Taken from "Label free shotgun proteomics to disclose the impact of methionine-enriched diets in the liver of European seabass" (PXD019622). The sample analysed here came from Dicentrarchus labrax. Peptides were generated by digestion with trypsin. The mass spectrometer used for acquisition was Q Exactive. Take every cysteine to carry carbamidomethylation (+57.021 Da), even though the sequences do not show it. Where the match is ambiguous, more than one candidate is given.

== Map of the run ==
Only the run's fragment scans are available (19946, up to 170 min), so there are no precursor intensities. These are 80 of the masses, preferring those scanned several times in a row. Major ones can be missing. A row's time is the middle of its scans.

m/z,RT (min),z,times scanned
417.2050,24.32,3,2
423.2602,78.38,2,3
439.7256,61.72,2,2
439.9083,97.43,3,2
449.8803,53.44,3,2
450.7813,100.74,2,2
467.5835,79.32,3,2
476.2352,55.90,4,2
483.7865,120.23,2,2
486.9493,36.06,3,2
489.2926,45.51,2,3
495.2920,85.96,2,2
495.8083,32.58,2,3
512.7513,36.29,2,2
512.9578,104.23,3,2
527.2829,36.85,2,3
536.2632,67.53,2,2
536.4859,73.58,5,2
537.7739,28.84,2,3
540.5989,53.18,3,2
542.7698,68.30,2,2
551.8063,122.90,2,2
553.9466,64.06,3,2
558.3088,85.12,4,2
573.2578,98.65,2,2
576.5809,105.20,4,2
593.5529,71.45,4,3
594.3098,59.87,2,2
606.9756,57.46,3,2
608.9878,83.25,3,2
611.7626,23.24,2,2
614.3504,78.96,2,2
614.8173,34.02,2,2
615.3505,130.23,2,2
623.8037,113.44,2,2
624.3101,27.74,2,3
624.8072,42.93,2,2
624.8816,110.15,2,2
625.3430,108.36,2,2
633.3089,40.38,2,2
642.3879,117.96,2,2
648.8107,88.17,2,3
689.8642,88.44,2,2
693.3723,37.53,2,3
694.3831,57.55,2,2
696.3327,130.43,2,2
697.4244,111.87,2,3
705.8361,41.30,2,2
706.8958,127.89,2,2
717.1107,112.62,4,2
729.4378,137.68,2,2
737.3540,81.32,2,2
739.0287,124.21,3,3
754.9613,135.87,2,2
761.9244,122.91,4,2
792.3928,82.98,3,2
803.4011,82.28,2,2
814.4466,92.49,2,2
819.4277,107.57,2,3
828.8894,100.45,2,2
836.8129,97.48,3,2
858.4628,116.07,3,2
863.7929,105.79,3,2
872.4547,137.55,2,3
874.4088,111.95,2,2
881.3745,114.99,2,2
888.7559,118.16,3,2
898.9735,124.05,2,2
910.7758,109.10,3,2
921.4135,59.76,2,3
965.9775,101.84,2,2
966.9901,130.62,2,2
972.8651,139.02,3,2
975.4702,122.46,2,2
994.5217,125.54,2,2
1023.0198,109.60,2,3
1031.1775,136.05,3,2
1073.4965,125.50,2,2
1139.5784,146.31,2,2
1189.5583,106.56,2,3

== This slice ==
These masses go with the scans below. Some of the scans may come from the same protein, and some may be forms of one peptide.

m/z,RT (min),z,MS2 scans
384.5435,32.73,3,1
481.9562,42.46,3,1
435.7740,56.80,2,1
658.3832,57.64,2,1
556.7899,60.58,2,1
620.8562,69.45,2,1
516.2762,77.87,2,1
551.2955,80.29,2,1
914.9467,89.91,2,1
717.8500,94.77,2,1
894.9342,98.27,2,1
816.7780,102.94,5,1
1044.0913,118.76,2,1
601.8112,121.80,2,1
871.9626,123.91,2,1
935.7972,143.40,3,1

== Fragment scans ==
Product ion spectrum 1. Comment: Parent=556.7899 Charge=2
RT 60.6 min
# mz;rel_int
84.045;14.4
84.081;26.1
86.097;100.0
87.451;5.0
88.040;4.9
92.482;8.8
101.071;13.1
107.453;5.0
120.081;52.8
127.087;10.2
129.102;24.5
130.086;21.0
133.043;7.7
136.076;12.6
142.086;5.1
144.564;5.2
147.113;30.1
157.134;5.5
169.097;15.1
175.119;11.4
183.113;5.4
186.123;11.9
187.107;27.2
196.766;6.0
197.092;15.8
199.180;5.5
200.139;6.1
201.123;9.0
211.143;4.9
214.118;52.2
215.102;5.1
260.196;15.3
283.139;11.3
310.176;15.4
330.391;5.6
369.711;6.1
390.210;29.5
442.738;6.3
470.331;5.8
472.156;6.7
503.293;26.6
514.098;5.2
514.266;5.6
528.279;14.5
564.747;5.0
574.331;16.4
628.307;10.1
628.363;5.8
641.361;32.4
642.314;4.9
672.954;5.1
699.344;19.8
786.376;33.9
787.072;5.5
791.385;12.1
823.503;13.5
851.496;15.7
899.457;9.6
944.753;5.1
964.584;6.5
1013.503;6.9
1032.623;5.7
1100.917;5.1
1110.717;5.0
Candidate sequences:
1. VNLSANGFYK - secure, 99%
Marked peaks: 147.11 y1, 310.18 y2, 514.27 y4, 628.31 y5, 699.34 y6, 786.38 y7, 899.46 y8, 1013.50 y9, 214.12 b2, 129.10 y1-18, 130.09 y1-17, 197.09 b2-17, 186.12 a2, 183.11 LS-18 internal, 201.12 LS internal, 84.08 imm K-17, 86.10 imm L/I, 120.08 imm F, 136.08 imm Y

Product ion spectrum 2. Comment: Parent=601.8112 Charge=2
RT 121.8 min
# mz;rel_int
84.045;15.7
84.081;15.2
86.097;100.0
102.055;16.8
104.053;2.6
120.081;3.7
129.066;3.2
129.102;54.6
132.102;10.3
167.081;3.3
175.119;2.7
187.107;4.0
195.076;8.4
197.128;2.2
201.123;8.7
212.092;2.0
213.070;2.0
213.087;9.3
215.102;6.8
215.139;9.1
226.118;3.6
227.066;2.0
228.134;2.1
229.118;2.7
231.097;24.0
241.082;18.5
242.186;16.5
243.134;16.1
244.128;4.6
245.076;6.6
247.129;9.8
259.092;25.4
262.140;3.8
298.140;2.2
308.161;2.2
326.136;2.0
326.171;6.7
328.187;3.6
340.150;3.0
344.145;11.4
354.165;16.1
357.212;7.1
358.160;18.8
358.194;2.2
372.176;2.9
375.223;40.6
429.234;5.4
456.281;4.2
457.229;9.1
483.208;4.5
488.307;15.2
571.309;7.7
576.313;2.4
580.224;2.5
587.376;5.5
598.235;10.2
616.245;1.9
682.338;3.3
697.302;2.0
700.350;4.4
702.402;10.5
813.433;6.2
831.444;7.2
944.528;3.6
Candidate sequences:
1. EELEDVIKDI - secure, 99%
Marked peaks: 132.10 y1, 247.13 y2, 375.22 y3, 488.31 y4, 587.38 y5, 702.40 y6, 831.44 y7, 944.53 y8, 259.09 b2, 372.18 b3, 616.25 b5, 229.12 y2-18, 357.21 y3-18, 358.19 y3-17, 813.43 y7-18, 241.08 b2-18, 354.17 b3-18, 483.21 b4-18, 598.24 b5-18, 697.30 b6-18, 102.06 a1, 231.10 a2, 187.11 DV-28 internal, 215.10 DV internal, 215.14 EL-28 internal, 227.07 ED-18 internal, 242.19 IK internal, 243.13 EL internal, 244.13 KD internal, 245.08 ED internal, 326.14 EDV-18 internal, 328.19 DVI internal, 340.15 LED-18 internal, 344.15 EDV internal, 358.16 LED internal, 456.28 DVIK internal, 457.23 LEDV internal, 84.05 imm E-18, 84.08 imm K-17, 86.10 imm L/I

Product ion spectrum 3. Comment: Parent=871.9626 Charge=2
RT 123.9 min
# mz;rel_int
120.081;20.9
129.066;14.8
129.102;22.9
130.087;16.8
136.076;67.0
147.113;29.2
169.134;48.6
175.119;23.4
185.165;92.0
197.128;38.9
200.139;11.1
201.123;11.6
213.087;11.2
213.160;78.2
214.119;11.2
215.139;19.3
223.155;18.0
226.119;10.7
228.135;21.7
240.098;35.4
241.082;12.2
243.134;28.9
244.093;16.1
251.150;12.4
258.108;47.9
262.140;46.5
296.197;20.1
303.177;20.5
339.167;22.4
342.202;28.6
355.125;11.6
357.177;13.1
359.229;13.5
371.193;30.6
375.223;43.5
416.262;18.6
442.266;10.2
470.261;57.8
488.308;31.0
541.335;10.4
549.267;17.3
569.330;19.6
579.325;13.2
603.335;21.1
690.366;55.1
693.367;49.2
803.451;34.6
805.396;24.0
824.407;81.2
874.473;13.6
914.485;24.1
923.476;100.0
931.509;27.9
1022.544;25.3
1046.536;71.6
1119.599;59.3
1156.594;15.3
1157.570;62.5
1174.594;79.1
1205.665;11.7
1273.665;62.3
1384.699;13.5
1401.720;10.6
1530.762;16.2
Candidate sequences:
1. VLEQVQDQLSDILDK - secure, 99%
Marked peaks: 147.11 y1, 262.14 y2, 375.22 y3, 488.31 y4, 603.34 y5, 690.37 y6, 803.45 y7, 931.51 y8, 1046.54 y9, 1174.59 y10, 1273.67 y11, 1401.72 y12, 1530.76 y13, 213.16 b2, 342.20 b3, 470.26 b4, 569.33 b5, 129.10 y1-18, 130.09 y1-17, 914.49 y8-17, 1156.59 y10-18, 1157.57 y10-17, 1384.70 y12-17, 185.17 a2, 442.27 a4, 541.34 a5, 200.14 QV-28 internal, 201.12 LS internal, 215.14 LE-28 internal, 228.14 QV internal, 240.10 EQ-18 internal, 243.13 LE internal, 244.09 QD internal, 258.11 EQ internal, 339.17 EQV-18 internal, 357.18 EQV internal, 371.19 LEQ internal

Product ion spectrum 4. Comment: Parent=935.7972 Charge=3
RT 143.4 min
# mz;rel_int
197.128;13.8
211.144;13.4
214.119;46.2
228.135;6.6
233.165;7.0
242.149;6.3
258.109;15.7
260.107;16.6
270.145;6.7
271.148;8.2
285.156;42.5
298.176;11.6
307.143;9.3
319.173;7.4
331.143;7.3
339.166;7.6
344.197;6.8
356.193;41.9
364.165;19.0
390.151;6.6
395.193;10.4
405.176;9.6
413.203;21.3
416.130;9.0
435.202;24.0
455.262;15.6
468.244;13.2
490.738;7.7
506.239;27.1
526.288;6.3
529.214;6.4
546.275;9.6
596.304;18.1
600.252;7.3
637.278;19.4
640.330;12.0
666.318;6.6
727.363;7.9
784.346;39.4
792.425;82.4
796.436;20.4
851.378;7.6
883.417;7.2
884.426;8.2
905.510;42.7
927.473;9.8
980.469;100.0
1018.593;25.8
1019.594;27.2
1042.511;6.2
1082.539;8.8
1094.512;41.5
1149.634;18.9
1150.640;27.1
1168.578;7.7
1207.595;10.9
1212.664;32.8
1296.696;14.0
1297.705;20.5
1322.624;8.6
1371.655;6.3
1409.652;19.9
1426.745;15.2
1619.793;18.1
Candidate sequences:
1. NVAAVGGNIMTASPISDLNPVFMAAGCK - secure, 99%
Marked peaks: 307.14 y2, 364.17 y3, 435.20 y4, 506.24 y5, 637.28 y6, 784.35 y7, 883.42 y8, 980.47 y9, 490.74 y9^2+, 1094.51 y10, 1207.60 y11, 1322.62 y12, 1409.65 y13, 1619.79 y15, 214.12 b2, 285.16 b3, 356.19 b4, 455.26 b5, 796.44 b9, 927.47 b10, 339.17 b4-17, 666.32 b8-17, 1082.54 b12-17, 1168.58 b13-18, 197.13 PV internal, 211.14 PI internal, 228.14 NI internal, 242.15 VAA internal, 298.18 SPI internal, 331.14 MAAG internal, 344.20 PVF internal, 413.20 PISD internal, 526.29 PISDL internal, 546.28 PVFMA internal, 640.33 PISDLN internal
Probably co-isolated: LAMQEFMILPVGASSFK, 2+, precursor 934.99. Ions: 468.24 y4, 596.30 y6, 792.43 y8, 851.38 b7, 905.51 y9, 1018.59 y10, 1149.63 y11, 1296.70 y12

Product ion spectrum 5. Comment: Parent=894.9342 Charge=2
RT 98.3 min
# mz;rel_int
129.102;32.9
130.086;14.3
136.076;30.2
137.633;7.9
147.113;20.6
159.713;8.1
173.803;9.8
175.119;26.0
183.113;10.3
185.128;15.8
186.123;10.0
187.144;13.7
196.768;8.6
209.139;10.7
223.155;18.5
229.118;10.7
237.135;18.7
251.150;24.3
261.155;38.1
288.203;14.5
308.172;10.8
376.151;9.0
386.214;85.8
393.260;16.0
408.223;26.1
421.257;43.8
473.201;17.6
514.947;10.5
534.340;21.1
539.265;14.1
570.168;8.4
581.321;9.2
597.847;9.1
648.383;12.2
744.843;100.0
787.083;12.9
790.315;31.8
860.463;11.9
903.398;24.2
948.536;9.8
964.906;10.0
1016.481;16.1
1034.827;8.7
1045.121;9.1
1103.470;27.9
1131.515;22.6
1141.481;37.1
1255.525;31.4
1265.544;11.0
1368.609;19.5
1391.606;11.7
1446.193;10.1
Candidate sequences:
1. IAVHINPDQMMMFGGK - secure, 99%
Marked peaks: 147.11 y1, 261.16 y3, 408.22 y4, 539.27 y5, 1141.48 y10, 1255.53 y11, 1368.61 y12, 185.13 b2, 421.26 b4, 534.34 b5, 648.38 b6, 860.46 b8, 129.10 y1-18, 130.09 y1-17, 186.12 y2-18, 393.26 a4, 308.17 AVH internal

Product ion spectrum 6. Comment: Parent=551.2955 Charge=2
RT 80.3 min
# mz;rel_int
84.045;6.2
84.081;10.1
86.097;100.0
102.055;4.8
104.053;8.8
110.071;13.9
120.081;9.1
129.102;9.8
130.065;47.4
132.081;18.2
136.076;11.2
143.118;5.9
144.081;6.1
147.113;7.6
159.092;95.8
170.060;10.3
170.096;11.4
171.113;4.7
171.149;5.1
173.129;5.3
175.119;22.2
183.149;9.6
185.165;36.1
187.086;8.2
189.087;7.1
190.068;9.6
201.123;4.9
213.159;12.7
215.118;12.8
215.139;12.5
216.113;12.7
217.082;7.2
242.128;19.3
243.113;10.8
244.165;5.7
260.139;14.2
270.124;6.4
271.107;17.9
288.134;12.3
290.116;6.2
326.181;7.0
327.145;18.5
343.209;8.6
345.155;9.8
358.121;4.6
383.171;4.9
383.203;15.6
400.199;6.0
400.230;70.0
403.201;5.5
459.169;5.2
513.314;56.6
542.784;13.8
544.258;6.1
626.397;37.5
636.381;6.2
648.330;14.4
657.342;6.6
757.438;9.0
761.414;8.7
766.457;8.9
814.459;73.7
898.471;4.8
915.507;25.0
Candidate sequences:
1. WTGMIIGPAR - secure, 99%
Marked peaks: 175.12 y1, 343.21 y3, 400.23 y4, 513.31 y5, 626.40 y6, 757.44 y7, 814.46 y8, 915.51 y9, 288.13 b2, 345.16 b3, 326.18 y3-17, 383.20 y4-17, 270.12 b2-18, 327.15 b3-18, 260.14 a2, 542.78 p-17^2+, 143.12 IG-28 internal, 171.11 IG internal, 290.12 TGM internal, 403.20 TGMI internal, 86.10 imm L/I, 104.05 imm M, 159.09 imm W

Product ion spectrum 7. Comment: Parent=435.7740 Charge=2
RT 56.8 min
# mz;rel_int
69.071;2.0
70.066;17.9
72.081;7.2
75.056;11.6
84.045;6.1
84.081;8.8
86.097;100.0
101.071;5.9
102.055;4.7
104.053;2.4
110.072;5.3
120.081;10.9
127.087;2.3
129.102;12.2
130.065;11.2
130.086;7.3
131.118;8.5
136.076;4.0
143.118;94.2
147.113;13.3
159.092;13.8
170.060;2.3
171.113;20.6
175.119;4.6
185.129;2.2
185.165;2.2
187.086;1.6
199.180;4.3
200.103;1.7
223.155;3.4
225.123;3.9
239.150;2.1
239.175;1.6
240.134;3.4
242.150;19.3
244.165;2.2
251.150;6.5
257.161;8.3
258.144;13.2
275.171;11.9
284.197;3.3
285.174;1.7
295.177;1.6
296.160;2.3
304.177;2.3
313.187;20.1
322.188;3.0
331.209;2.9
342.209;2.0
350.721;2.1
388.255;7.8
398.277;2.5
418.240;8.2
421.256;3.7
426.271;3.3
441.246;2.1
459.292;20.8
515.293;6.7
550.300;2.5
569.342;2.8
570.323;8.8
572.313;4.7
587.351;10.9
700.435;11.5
Candidate sequences:
1. GILQAIQK - secure, 99%
Marked peaks: 147.11 y1, 275.17 y2, 388.26 y3, 459.29 y4, 587.35 y5, 700.44 y6, 350.72 y6^2+, 171.11 b2, 284.20 b3, 129.10 y1-18, 130.09 y1-17, 257.16 y2-18, 258.14 y2-17, 570.32 y5-17, 342.21 y6-17^2+, 143.12 a2, 185.13 AI internal, 200.10 QA internal, 242.15 LQ internal, 313.19 LQA internal, 426.27 ILQA internal, 441.25 QAIQ internal, 84.05 imm Q-17, 84.08 imm K-17, 86.10 imm L/I, 101.07 imm Q
Probably co-isolated: HLAVEWGPSGVR, 3+, precursor 436.57. Ions: 175.12 y1, 251.15 b2, 322.19 b3, 331.21 y3, 418.24 y4, 421.26 b4, 515.29 y5, 550.30 b5, 572.31 y6

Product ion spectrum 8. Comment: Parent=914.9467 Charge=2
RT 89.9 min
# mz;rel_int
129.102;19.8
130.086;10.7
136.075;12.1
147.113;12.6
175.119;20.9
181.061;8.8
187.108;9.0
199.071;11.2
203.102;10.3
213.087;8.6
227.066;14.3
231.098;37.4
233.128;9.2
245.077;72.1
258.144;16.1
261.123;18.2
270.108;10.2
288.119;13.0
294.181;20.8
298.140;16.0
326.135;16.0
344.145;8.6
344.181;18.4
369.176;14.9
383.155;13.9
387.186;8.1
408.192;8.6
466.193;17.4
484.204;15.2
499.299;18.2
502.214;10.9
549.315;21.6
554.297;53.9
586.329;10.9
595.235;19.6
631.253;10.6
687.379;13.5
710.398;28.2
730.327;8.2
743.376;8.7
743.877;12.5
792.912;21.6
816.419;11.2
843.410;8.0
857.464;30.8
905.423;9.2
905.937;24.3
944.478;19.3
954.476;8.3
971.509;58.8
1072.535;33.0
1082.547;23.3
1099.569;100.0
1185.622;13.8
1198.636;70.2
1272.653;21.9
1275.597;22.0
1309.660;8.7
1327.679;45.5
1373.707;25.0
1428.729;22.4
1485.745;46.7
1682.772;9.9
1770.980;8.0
Candidate sequences:
1. EDVGTEVQNFRPYFK - secure, 99%
Marked peaks: 147.11 y1, 294.18 y2, 554.30 y4, 710.40 y5, 857.46 y6, 971.51 y7, 1099.57 y8, 1198.64 y9, 1327.68 y10, 1428.73 y11, 1485.75 y12, 743.38 y12^2+, 792.91 y13^2+, 245.08 b2, 344.15 b3, 502.21 b5, 631.25 b6, 730.33 b7, 1275.60 b11, 1682.77 b14, 129.10 y1-18, 130.09 y1-17, 954.48 y7-17, 1082.55 y8-17, 1309.66 y10-18, 227.07 b2-18, 326.14 b3-18, 383.16 b4-18, 484.20 b5-18, 905.94 p-18^2+, 203.10 TE-28 internal, 213.09 TE-18 internal, 231.10 TE internal, 233.13 PY-28 internal, 258.14 VGT internal, 261.12 PY internal, 270.11 GTE-18 internal, 288.12 GTE internal, 387.19 VGTE internal, 408.19 PYF internal, 136.08 imm Y, 743.88 y12^2+ isotope

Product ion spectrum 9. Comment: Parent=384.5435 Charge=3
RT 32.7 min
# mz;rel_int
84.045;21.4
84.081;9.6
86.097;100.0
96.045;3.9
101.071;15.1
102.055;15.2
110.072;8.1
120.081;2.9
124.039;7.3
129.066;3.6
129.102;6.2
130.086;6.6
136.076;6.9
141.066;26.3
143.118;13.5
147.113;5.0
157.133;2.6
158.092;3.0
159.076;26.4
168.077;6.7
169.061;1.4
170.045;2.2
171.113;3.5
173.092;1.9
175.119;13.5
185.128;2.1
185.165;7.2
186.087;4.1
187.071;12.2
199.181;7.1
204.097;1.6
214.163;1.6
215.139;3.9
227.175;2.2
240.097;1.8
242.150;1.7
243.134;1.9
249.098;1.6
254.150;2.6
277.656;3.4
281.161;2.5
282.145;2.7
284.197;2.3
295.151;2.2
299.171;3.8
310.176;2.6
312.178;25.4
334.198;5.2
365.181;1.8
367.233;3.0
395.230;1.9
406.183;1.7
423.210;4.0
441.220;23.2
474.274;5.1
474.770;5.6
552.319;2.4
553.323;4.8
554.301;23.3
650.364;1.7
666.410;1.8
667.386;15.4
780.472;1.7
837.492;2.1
Candidate sequences:
1. GEQGILLEHR - secure, 99%
Marked peaks: 175.12 y1, 312.18 y2, 441.22 y3, 554.30 y4, 277.66 y4^2+, 667.39 y5, 334.20 y5^2+, 780.47 y6, 837.49 y7, 187.07 b2, 158.09 y1-17, 295.15 y2-17, 423.21 y3-18, 650.36 y5-17, 474.27 y8-18^2+, 474.77 y8-17^2+, 169.06 b2-18, 159.08 a2, 143.12 GI-28 internal, 171.11 GI internal, 186.09 QG internal, 199.18 IL-28 internal, 215.14 LE-28 internal, 227.18 IL internal, 243.13 LE internal, 284.20 GIL internal, 299.17 QGI internal, 84.05 imm E-18, 86.10 imm L/I, 101.07 imm Q, 102.06 imm E, 110.07 imm H

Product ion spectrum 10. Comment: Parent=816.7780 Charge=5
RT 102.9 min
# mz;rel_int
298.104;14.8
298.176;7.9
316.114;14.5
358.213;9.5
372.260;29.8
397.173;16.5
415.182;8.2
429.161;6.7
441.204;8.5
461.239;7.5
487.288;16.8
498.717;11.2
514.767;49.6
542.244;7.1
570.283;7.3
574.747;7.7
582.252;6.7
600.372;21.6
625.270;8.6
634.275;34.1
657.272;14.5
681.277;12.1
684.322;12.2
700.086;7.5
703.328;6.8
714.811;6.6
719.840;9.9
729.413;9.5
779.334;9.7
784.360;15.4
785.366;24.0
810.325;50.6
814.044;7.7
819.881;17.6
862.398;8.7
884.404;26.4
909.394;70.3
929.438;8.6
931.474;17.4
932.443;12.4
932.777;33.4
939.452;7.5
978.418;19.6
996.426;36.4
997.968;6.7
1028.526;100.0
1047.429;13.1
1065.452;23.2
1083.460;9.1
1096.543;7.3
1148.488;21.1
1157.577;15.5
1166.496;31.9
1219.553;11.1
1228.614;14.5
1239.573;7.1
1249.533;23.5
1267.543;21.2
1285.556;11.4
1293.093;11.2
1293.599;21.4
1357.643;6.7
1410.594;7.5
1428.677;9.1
Candidate sequences:
1. (+42.01)-ADSVEHEVSSTTPLFSEEVHHYQAEAEPDSELDKPK - secure, 99%
Marked peaks: 372.26 y3, 487.29 y4, 600.37 y5, 729.41 y6, 931.47 y8, 1028.53 y9, 514.77 y9^2+, 1157.58 y10, 1228.61 y11, 1357.64 y12, 1428.68 y13, 784.36 y20^3+, 1219.55 y21^2+, 1293.09 y22^2+, 862.40 y22^3+, 932.44 y24^3+, 316.11 b3, 415.18 b4, 681.28 b6, 810.33 b7, 909.39 b8, 996.43 b9, 498.72 b9^2+, 1083.46 b10, 1285.56 b12, 570.28 y10-18^2+, 298.10 b3-18, 397.17 b4-18, 978.42 b9-18, 1065.45 b10-18, 1166.50 b11-18, 1267.54 b12-18, 634.28 b12-18^2+, 358.21 PLF internal, 429.16 EPDS internal, 542.24 PDSEL internal, 657.27 PDSELD internal, 703.33 PLFSEE internal, 932.78 y24^3+ isotope, 1293.60 y22^2+ isotope

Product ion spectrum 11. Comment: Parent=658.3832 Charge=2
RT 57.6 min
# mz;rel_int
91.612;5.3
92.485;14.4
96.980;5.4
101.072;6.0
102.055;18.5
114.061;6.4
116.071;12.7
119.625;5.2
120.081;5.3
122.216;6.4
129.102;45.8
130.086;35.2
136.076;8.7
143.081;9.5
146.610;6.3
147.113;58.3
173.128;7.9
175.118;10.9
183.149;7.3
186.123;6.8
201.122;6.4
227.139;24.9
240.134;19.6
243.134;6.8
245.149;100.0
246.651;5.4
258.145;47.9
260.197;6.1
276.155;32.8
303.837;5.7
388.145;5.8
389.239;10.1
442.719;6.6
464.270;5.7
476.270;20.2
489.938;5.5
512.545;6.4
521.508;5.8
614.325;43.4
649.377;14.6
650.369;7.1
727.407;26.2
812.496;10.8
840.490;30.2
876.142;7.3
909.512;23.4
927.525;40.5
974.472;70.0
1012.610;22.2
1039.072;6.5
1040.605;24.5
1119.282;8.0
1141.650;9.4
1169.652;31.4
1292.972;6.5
Candidate sequences:
1. RISQELLSLEK - secure, 99%
Marked peaks: 147.11 y1, 276.16 y2, 389.24 y3, 476.27 y4, 614.33 b5, 727.41 b6, 840.49 b7, 927.53 b8, 464.27 b8^2+, 1040.61 b9, 1169.65 b10, 129.10 y1-18, 130.09 y1-17, 258.15 y2-18, 1141.65 y10-18, 909.51 b8-18, 812.50 a7, 1012.61 a9, 649.38 p-18^2+, 173.13 IS-28 internal, 201.12 IS internal, 243.13 EL internal, 101.07 imm Q, 102.06 imm E

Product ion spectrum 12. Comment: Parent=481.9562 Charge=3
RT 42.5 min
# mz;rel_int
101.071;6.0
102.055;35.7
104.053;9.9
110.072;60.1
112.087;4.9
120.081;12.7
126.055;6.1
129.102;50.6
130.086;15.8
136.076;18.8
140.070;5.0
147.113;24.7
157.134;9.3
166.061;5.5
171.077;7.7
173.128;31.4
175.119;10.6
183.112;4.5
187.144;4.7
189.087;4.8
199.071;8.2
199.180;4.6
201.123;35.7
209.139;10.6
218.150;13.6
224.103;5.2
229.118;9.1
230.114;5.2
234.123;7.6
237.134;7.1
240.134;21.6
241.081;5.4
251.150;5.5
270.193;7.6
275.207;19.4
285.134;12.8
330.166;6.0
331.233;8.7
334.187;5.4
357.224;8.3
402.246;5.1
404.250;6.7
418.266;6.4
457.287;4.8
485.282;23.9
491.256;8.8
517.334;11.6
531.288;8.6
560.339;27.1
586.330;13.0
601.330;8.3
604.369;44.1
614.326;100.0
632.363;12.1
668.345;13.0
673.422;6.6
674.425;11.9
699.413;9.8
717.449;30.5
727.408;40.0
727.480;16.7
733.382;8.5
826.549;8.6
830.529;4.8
Relative to scan 11, this peptide measures about 128.09 Da heavier. Shared peaks include scan 11's b5, b6 and y1. Shifted by that mass: scan 11's y2 to 404.25 (y3 here), y3 to 517.33 (y4 here), y4 to 604.37 (y5 here).
Candidate sequences:
1. RISQELLSLEKK - secure, 99%
Marked peaks: 147.11 y1, 275.21 y2, 404.25 y3, 517.33 y4, 604.37 y5, 717.45 y6, 830.53 y7, 270.19 b2, 357.22 b3, 485.28 b4, 614.33 b5, 727.41 b6, 129.10 y1-18, 130.09 y1-17, 457.29 a4, 586.33 a5, 699.41 a6, 330.17 SLE internal, 101.07 imm Q, 102.06 imm E, 112.09 imm R-17

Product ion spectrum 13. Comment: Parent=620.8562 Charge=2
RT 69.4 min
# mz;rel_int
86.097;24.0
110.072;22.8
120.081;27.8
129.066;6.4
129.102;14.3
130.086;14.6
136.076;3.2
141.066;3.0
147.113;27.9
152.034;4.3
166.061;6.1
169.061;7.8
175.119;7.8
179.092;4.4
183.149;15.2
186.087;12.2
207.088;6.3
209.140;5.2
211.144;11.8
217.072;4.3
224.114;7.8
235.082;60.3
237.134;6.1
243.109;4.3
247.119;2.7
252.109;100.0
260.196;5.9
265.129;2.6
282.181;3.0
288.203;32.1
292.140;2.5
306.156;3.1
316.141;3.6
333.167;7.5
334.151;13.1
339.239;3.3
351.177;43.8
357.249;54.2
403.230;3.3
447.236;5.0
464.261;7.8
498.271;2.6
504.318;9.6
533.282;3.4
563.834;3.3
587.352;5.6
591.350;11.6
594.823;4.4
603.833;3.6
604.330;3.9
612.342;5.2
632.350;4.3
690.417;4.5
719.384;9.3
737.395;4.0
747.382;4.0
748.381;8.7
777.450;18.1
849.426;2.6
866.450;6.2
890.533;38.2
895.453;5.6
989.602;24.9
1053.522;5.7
Candidate sequences: not identified

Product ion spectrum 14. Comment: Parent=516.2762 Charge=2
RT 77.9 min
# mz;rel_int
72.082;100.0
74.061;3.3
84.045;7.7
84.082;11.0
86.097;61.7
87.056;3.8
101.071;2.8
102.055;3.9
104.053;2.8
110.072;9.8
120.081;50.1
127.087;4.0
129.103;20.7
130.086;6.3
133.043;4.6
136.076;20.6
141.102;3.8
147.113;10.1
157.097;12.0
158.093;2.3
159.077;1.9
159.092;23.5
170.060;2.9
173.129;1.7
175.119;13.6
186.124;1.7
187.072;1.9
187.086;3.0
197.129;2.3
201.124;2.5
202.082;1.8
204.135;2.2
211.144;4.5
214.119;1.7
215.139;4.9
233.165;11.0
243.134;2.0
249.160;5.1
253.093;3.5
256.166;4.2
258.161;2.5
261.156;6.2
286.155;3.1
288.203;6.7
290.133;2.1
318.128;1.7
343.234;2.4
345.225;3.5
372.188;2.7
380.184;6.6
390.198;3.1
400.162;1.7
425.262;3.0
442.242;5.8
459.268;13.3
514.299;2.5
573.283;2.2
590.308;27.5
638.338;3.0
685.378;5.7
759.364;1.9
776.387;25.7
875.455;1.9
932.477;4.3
Candidate sequences:
1. VGVWMNGLR - secure, 99%
Marked peaks: 175.12 y1, 288.20 y2, 345.23 y3, 459.27 y4, 590.31 y5, 776.39 y6, 875.46 y7, 932.48 y8, 157.10 b2, 256.17 b3, 442.24 b4, 573.28 b5, 158.09 y1-17, 759.36 y6-17, 380.18 y6-17^2+, 129.10 a2, 258.16 VW-28 internal, 286.16 VW internal, 290.13 WM-28 internal, 318.13 WM internal, 72.08 imm V, 86.10 imm L/I, 87.06 imm N, 104.05 imm M, 159.09 imm W

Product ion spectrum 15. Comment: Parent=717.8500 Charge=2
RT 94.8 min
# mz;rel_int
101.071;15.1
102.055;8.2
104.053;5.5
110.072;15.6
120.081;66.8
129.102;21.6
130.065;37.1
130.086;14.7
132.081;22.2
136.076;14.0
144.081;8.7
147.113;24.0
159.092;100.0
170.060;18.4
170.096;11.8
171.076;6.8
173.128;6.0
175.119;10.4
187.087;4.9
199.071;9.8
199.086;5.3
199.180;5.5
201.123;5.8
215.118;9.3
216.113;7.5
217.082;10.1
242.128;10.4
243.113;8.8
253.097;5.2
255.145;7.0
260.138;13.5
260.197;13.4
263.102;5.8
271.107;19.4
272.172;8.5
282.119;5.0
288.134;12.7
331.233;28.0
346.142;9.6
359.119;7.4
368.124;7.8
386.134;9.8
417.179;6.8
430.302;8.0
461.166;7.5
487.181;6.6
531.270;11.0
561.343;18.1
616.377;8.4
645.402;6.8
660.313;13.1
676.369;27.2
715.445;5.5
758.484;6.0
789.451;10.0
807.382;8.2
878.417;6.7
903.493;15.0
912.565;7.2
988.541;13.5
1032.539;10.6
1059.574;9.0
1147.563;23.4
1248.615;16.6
Candidate sequences: not identified

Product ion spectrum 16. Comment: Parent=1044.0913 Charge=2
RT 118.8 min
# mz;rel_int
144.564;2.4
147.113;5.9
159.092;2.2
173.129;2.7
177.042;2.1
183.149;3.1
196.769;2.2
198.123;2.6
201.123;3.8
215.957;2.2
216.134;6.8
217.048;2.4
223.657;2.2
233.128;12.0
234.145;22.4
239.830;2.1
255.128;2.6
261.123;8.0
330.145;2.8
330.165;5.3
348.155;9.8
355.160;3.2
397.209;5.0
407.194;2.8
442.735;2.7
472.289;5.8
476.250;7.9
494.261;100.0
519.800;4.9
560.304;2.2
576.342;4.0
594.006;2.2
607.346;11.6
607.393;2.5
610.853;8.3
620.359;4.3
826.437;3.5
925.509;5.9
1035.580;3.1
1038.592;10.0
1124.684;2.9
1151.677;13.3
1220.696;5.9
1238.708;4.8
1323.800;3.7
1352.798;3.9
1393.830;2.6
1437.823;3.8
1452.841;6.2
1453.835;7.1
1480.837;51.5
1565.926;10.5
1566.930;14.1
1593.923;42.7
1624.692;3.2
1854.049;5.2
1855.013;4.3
Candidate sequences:
1. TTLRPQEVLLSIEIPYSK - secure, 99%
Marked peaks: 147.11 y1, 234.15 y2, 397.21 y3, 494.26 y4, 607.35 y5, 472.29 b4, 826.44 b7, 925.51 b8, 1038.59 b9, 519.80 b9^2+, 1151.68 b10, 576.34 b10^2+, 1238.71 b11, 1480.84 b13, 1593.92 b14, 1854.05 b16, 216.13 y2-18, 476.25 y4-18, 1220.70 b11-18, 610.85 b11-18^2+, 1452.84 a13, 1565.93 a14, 1035.58 p-17^2+, 173.13 LS-28 internal, 201.12 LS internal, 233.13 PY-28 internal, 261.12 PY internal, 330.15 PYS-18 internal, 330.17 SIE internal, 348.16 PYS internal, 355.16 PQE internal, 1453.84 a13 isotope, 1566.93 a14 isotope

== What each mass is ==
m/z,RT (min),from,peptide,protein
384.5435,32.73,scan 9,GEQGILLEHR,Peroxiredoxin-like 2A (E6ZHX8)
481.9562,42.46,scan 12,RISQELLSLEKK,Peroxiredoxin-like 2A (E6ZHX8)
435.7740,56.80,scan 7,GILQAIQK,Reticulon (A0A8P4G919)
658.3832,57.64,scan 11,RISQELLSLEK,Peroxiredoxin-like 2A (E6ZHX8)
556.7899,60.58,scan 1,VNLSANGFYK,Xanthine dehydrogenase/oxidase (A0A8C4EW54)
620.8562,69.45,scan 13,unknown,-
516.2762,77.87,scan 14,VGVWMNGLR,Peroxiredoxin-like 2A (E6ZHX8)
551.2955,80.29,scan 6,WTGMIIGPAR,Ubiquitin-conjugating enzyme E2 variant 2 (A0A8C4IRR3)
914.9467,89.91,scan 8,EDVGTEVQNFRPYFK,Peroxiredoxin-like 2A (E6ZHX8)
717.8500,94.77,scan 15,unknown,-
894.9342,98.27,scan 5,IAVHINPDQMMMFGGK,mif
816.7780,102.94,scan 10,(+42.01)-ADSVEHEVSSTTPLFSEEVHHYQAEAEPDSELDKPK,Reticulon (A0A8P4G919)
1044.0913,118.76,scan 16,TTLRPQEVLLSIEIPYSK,Xanthine dehydrogenase/oxidase (A0A8C4EW54)
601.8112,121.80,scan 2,EELEDVIKDI,psma5
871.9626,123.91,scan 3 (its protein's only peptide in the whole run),VLEQVQDQLSDILDK,SOAT2 (rests on one peptide)
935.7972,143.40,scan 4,NVAAVGGNIMTASPISDLNPVFMAAGCK,Xanthine dehydrogenase/oxidase (A0A8C4EW54)

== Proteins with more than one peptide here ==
- Scans 1, 4 and 16: 3 peptides of Xanthine dehydrogenase/oxidase (A0A8C4EW54). These scans cover residues 328-355, 380-397 and 1109-1118 of its 1313 residues.
- Scans 7 and 10: 2 peptides of Reticulon (LOC127350257, A0A8P4G919). These scans cover residues 2-37 and 907-914 of its 1040 residues.
- Scans 8, 9, 11, 12 and 14: 5 peptides of Peroxiredoxin-like 2A (DLA_Ib05040, E6ZHX8). These scans cover residues 108-122, 149-157, 183-192 and 211-222 of its 222 residues.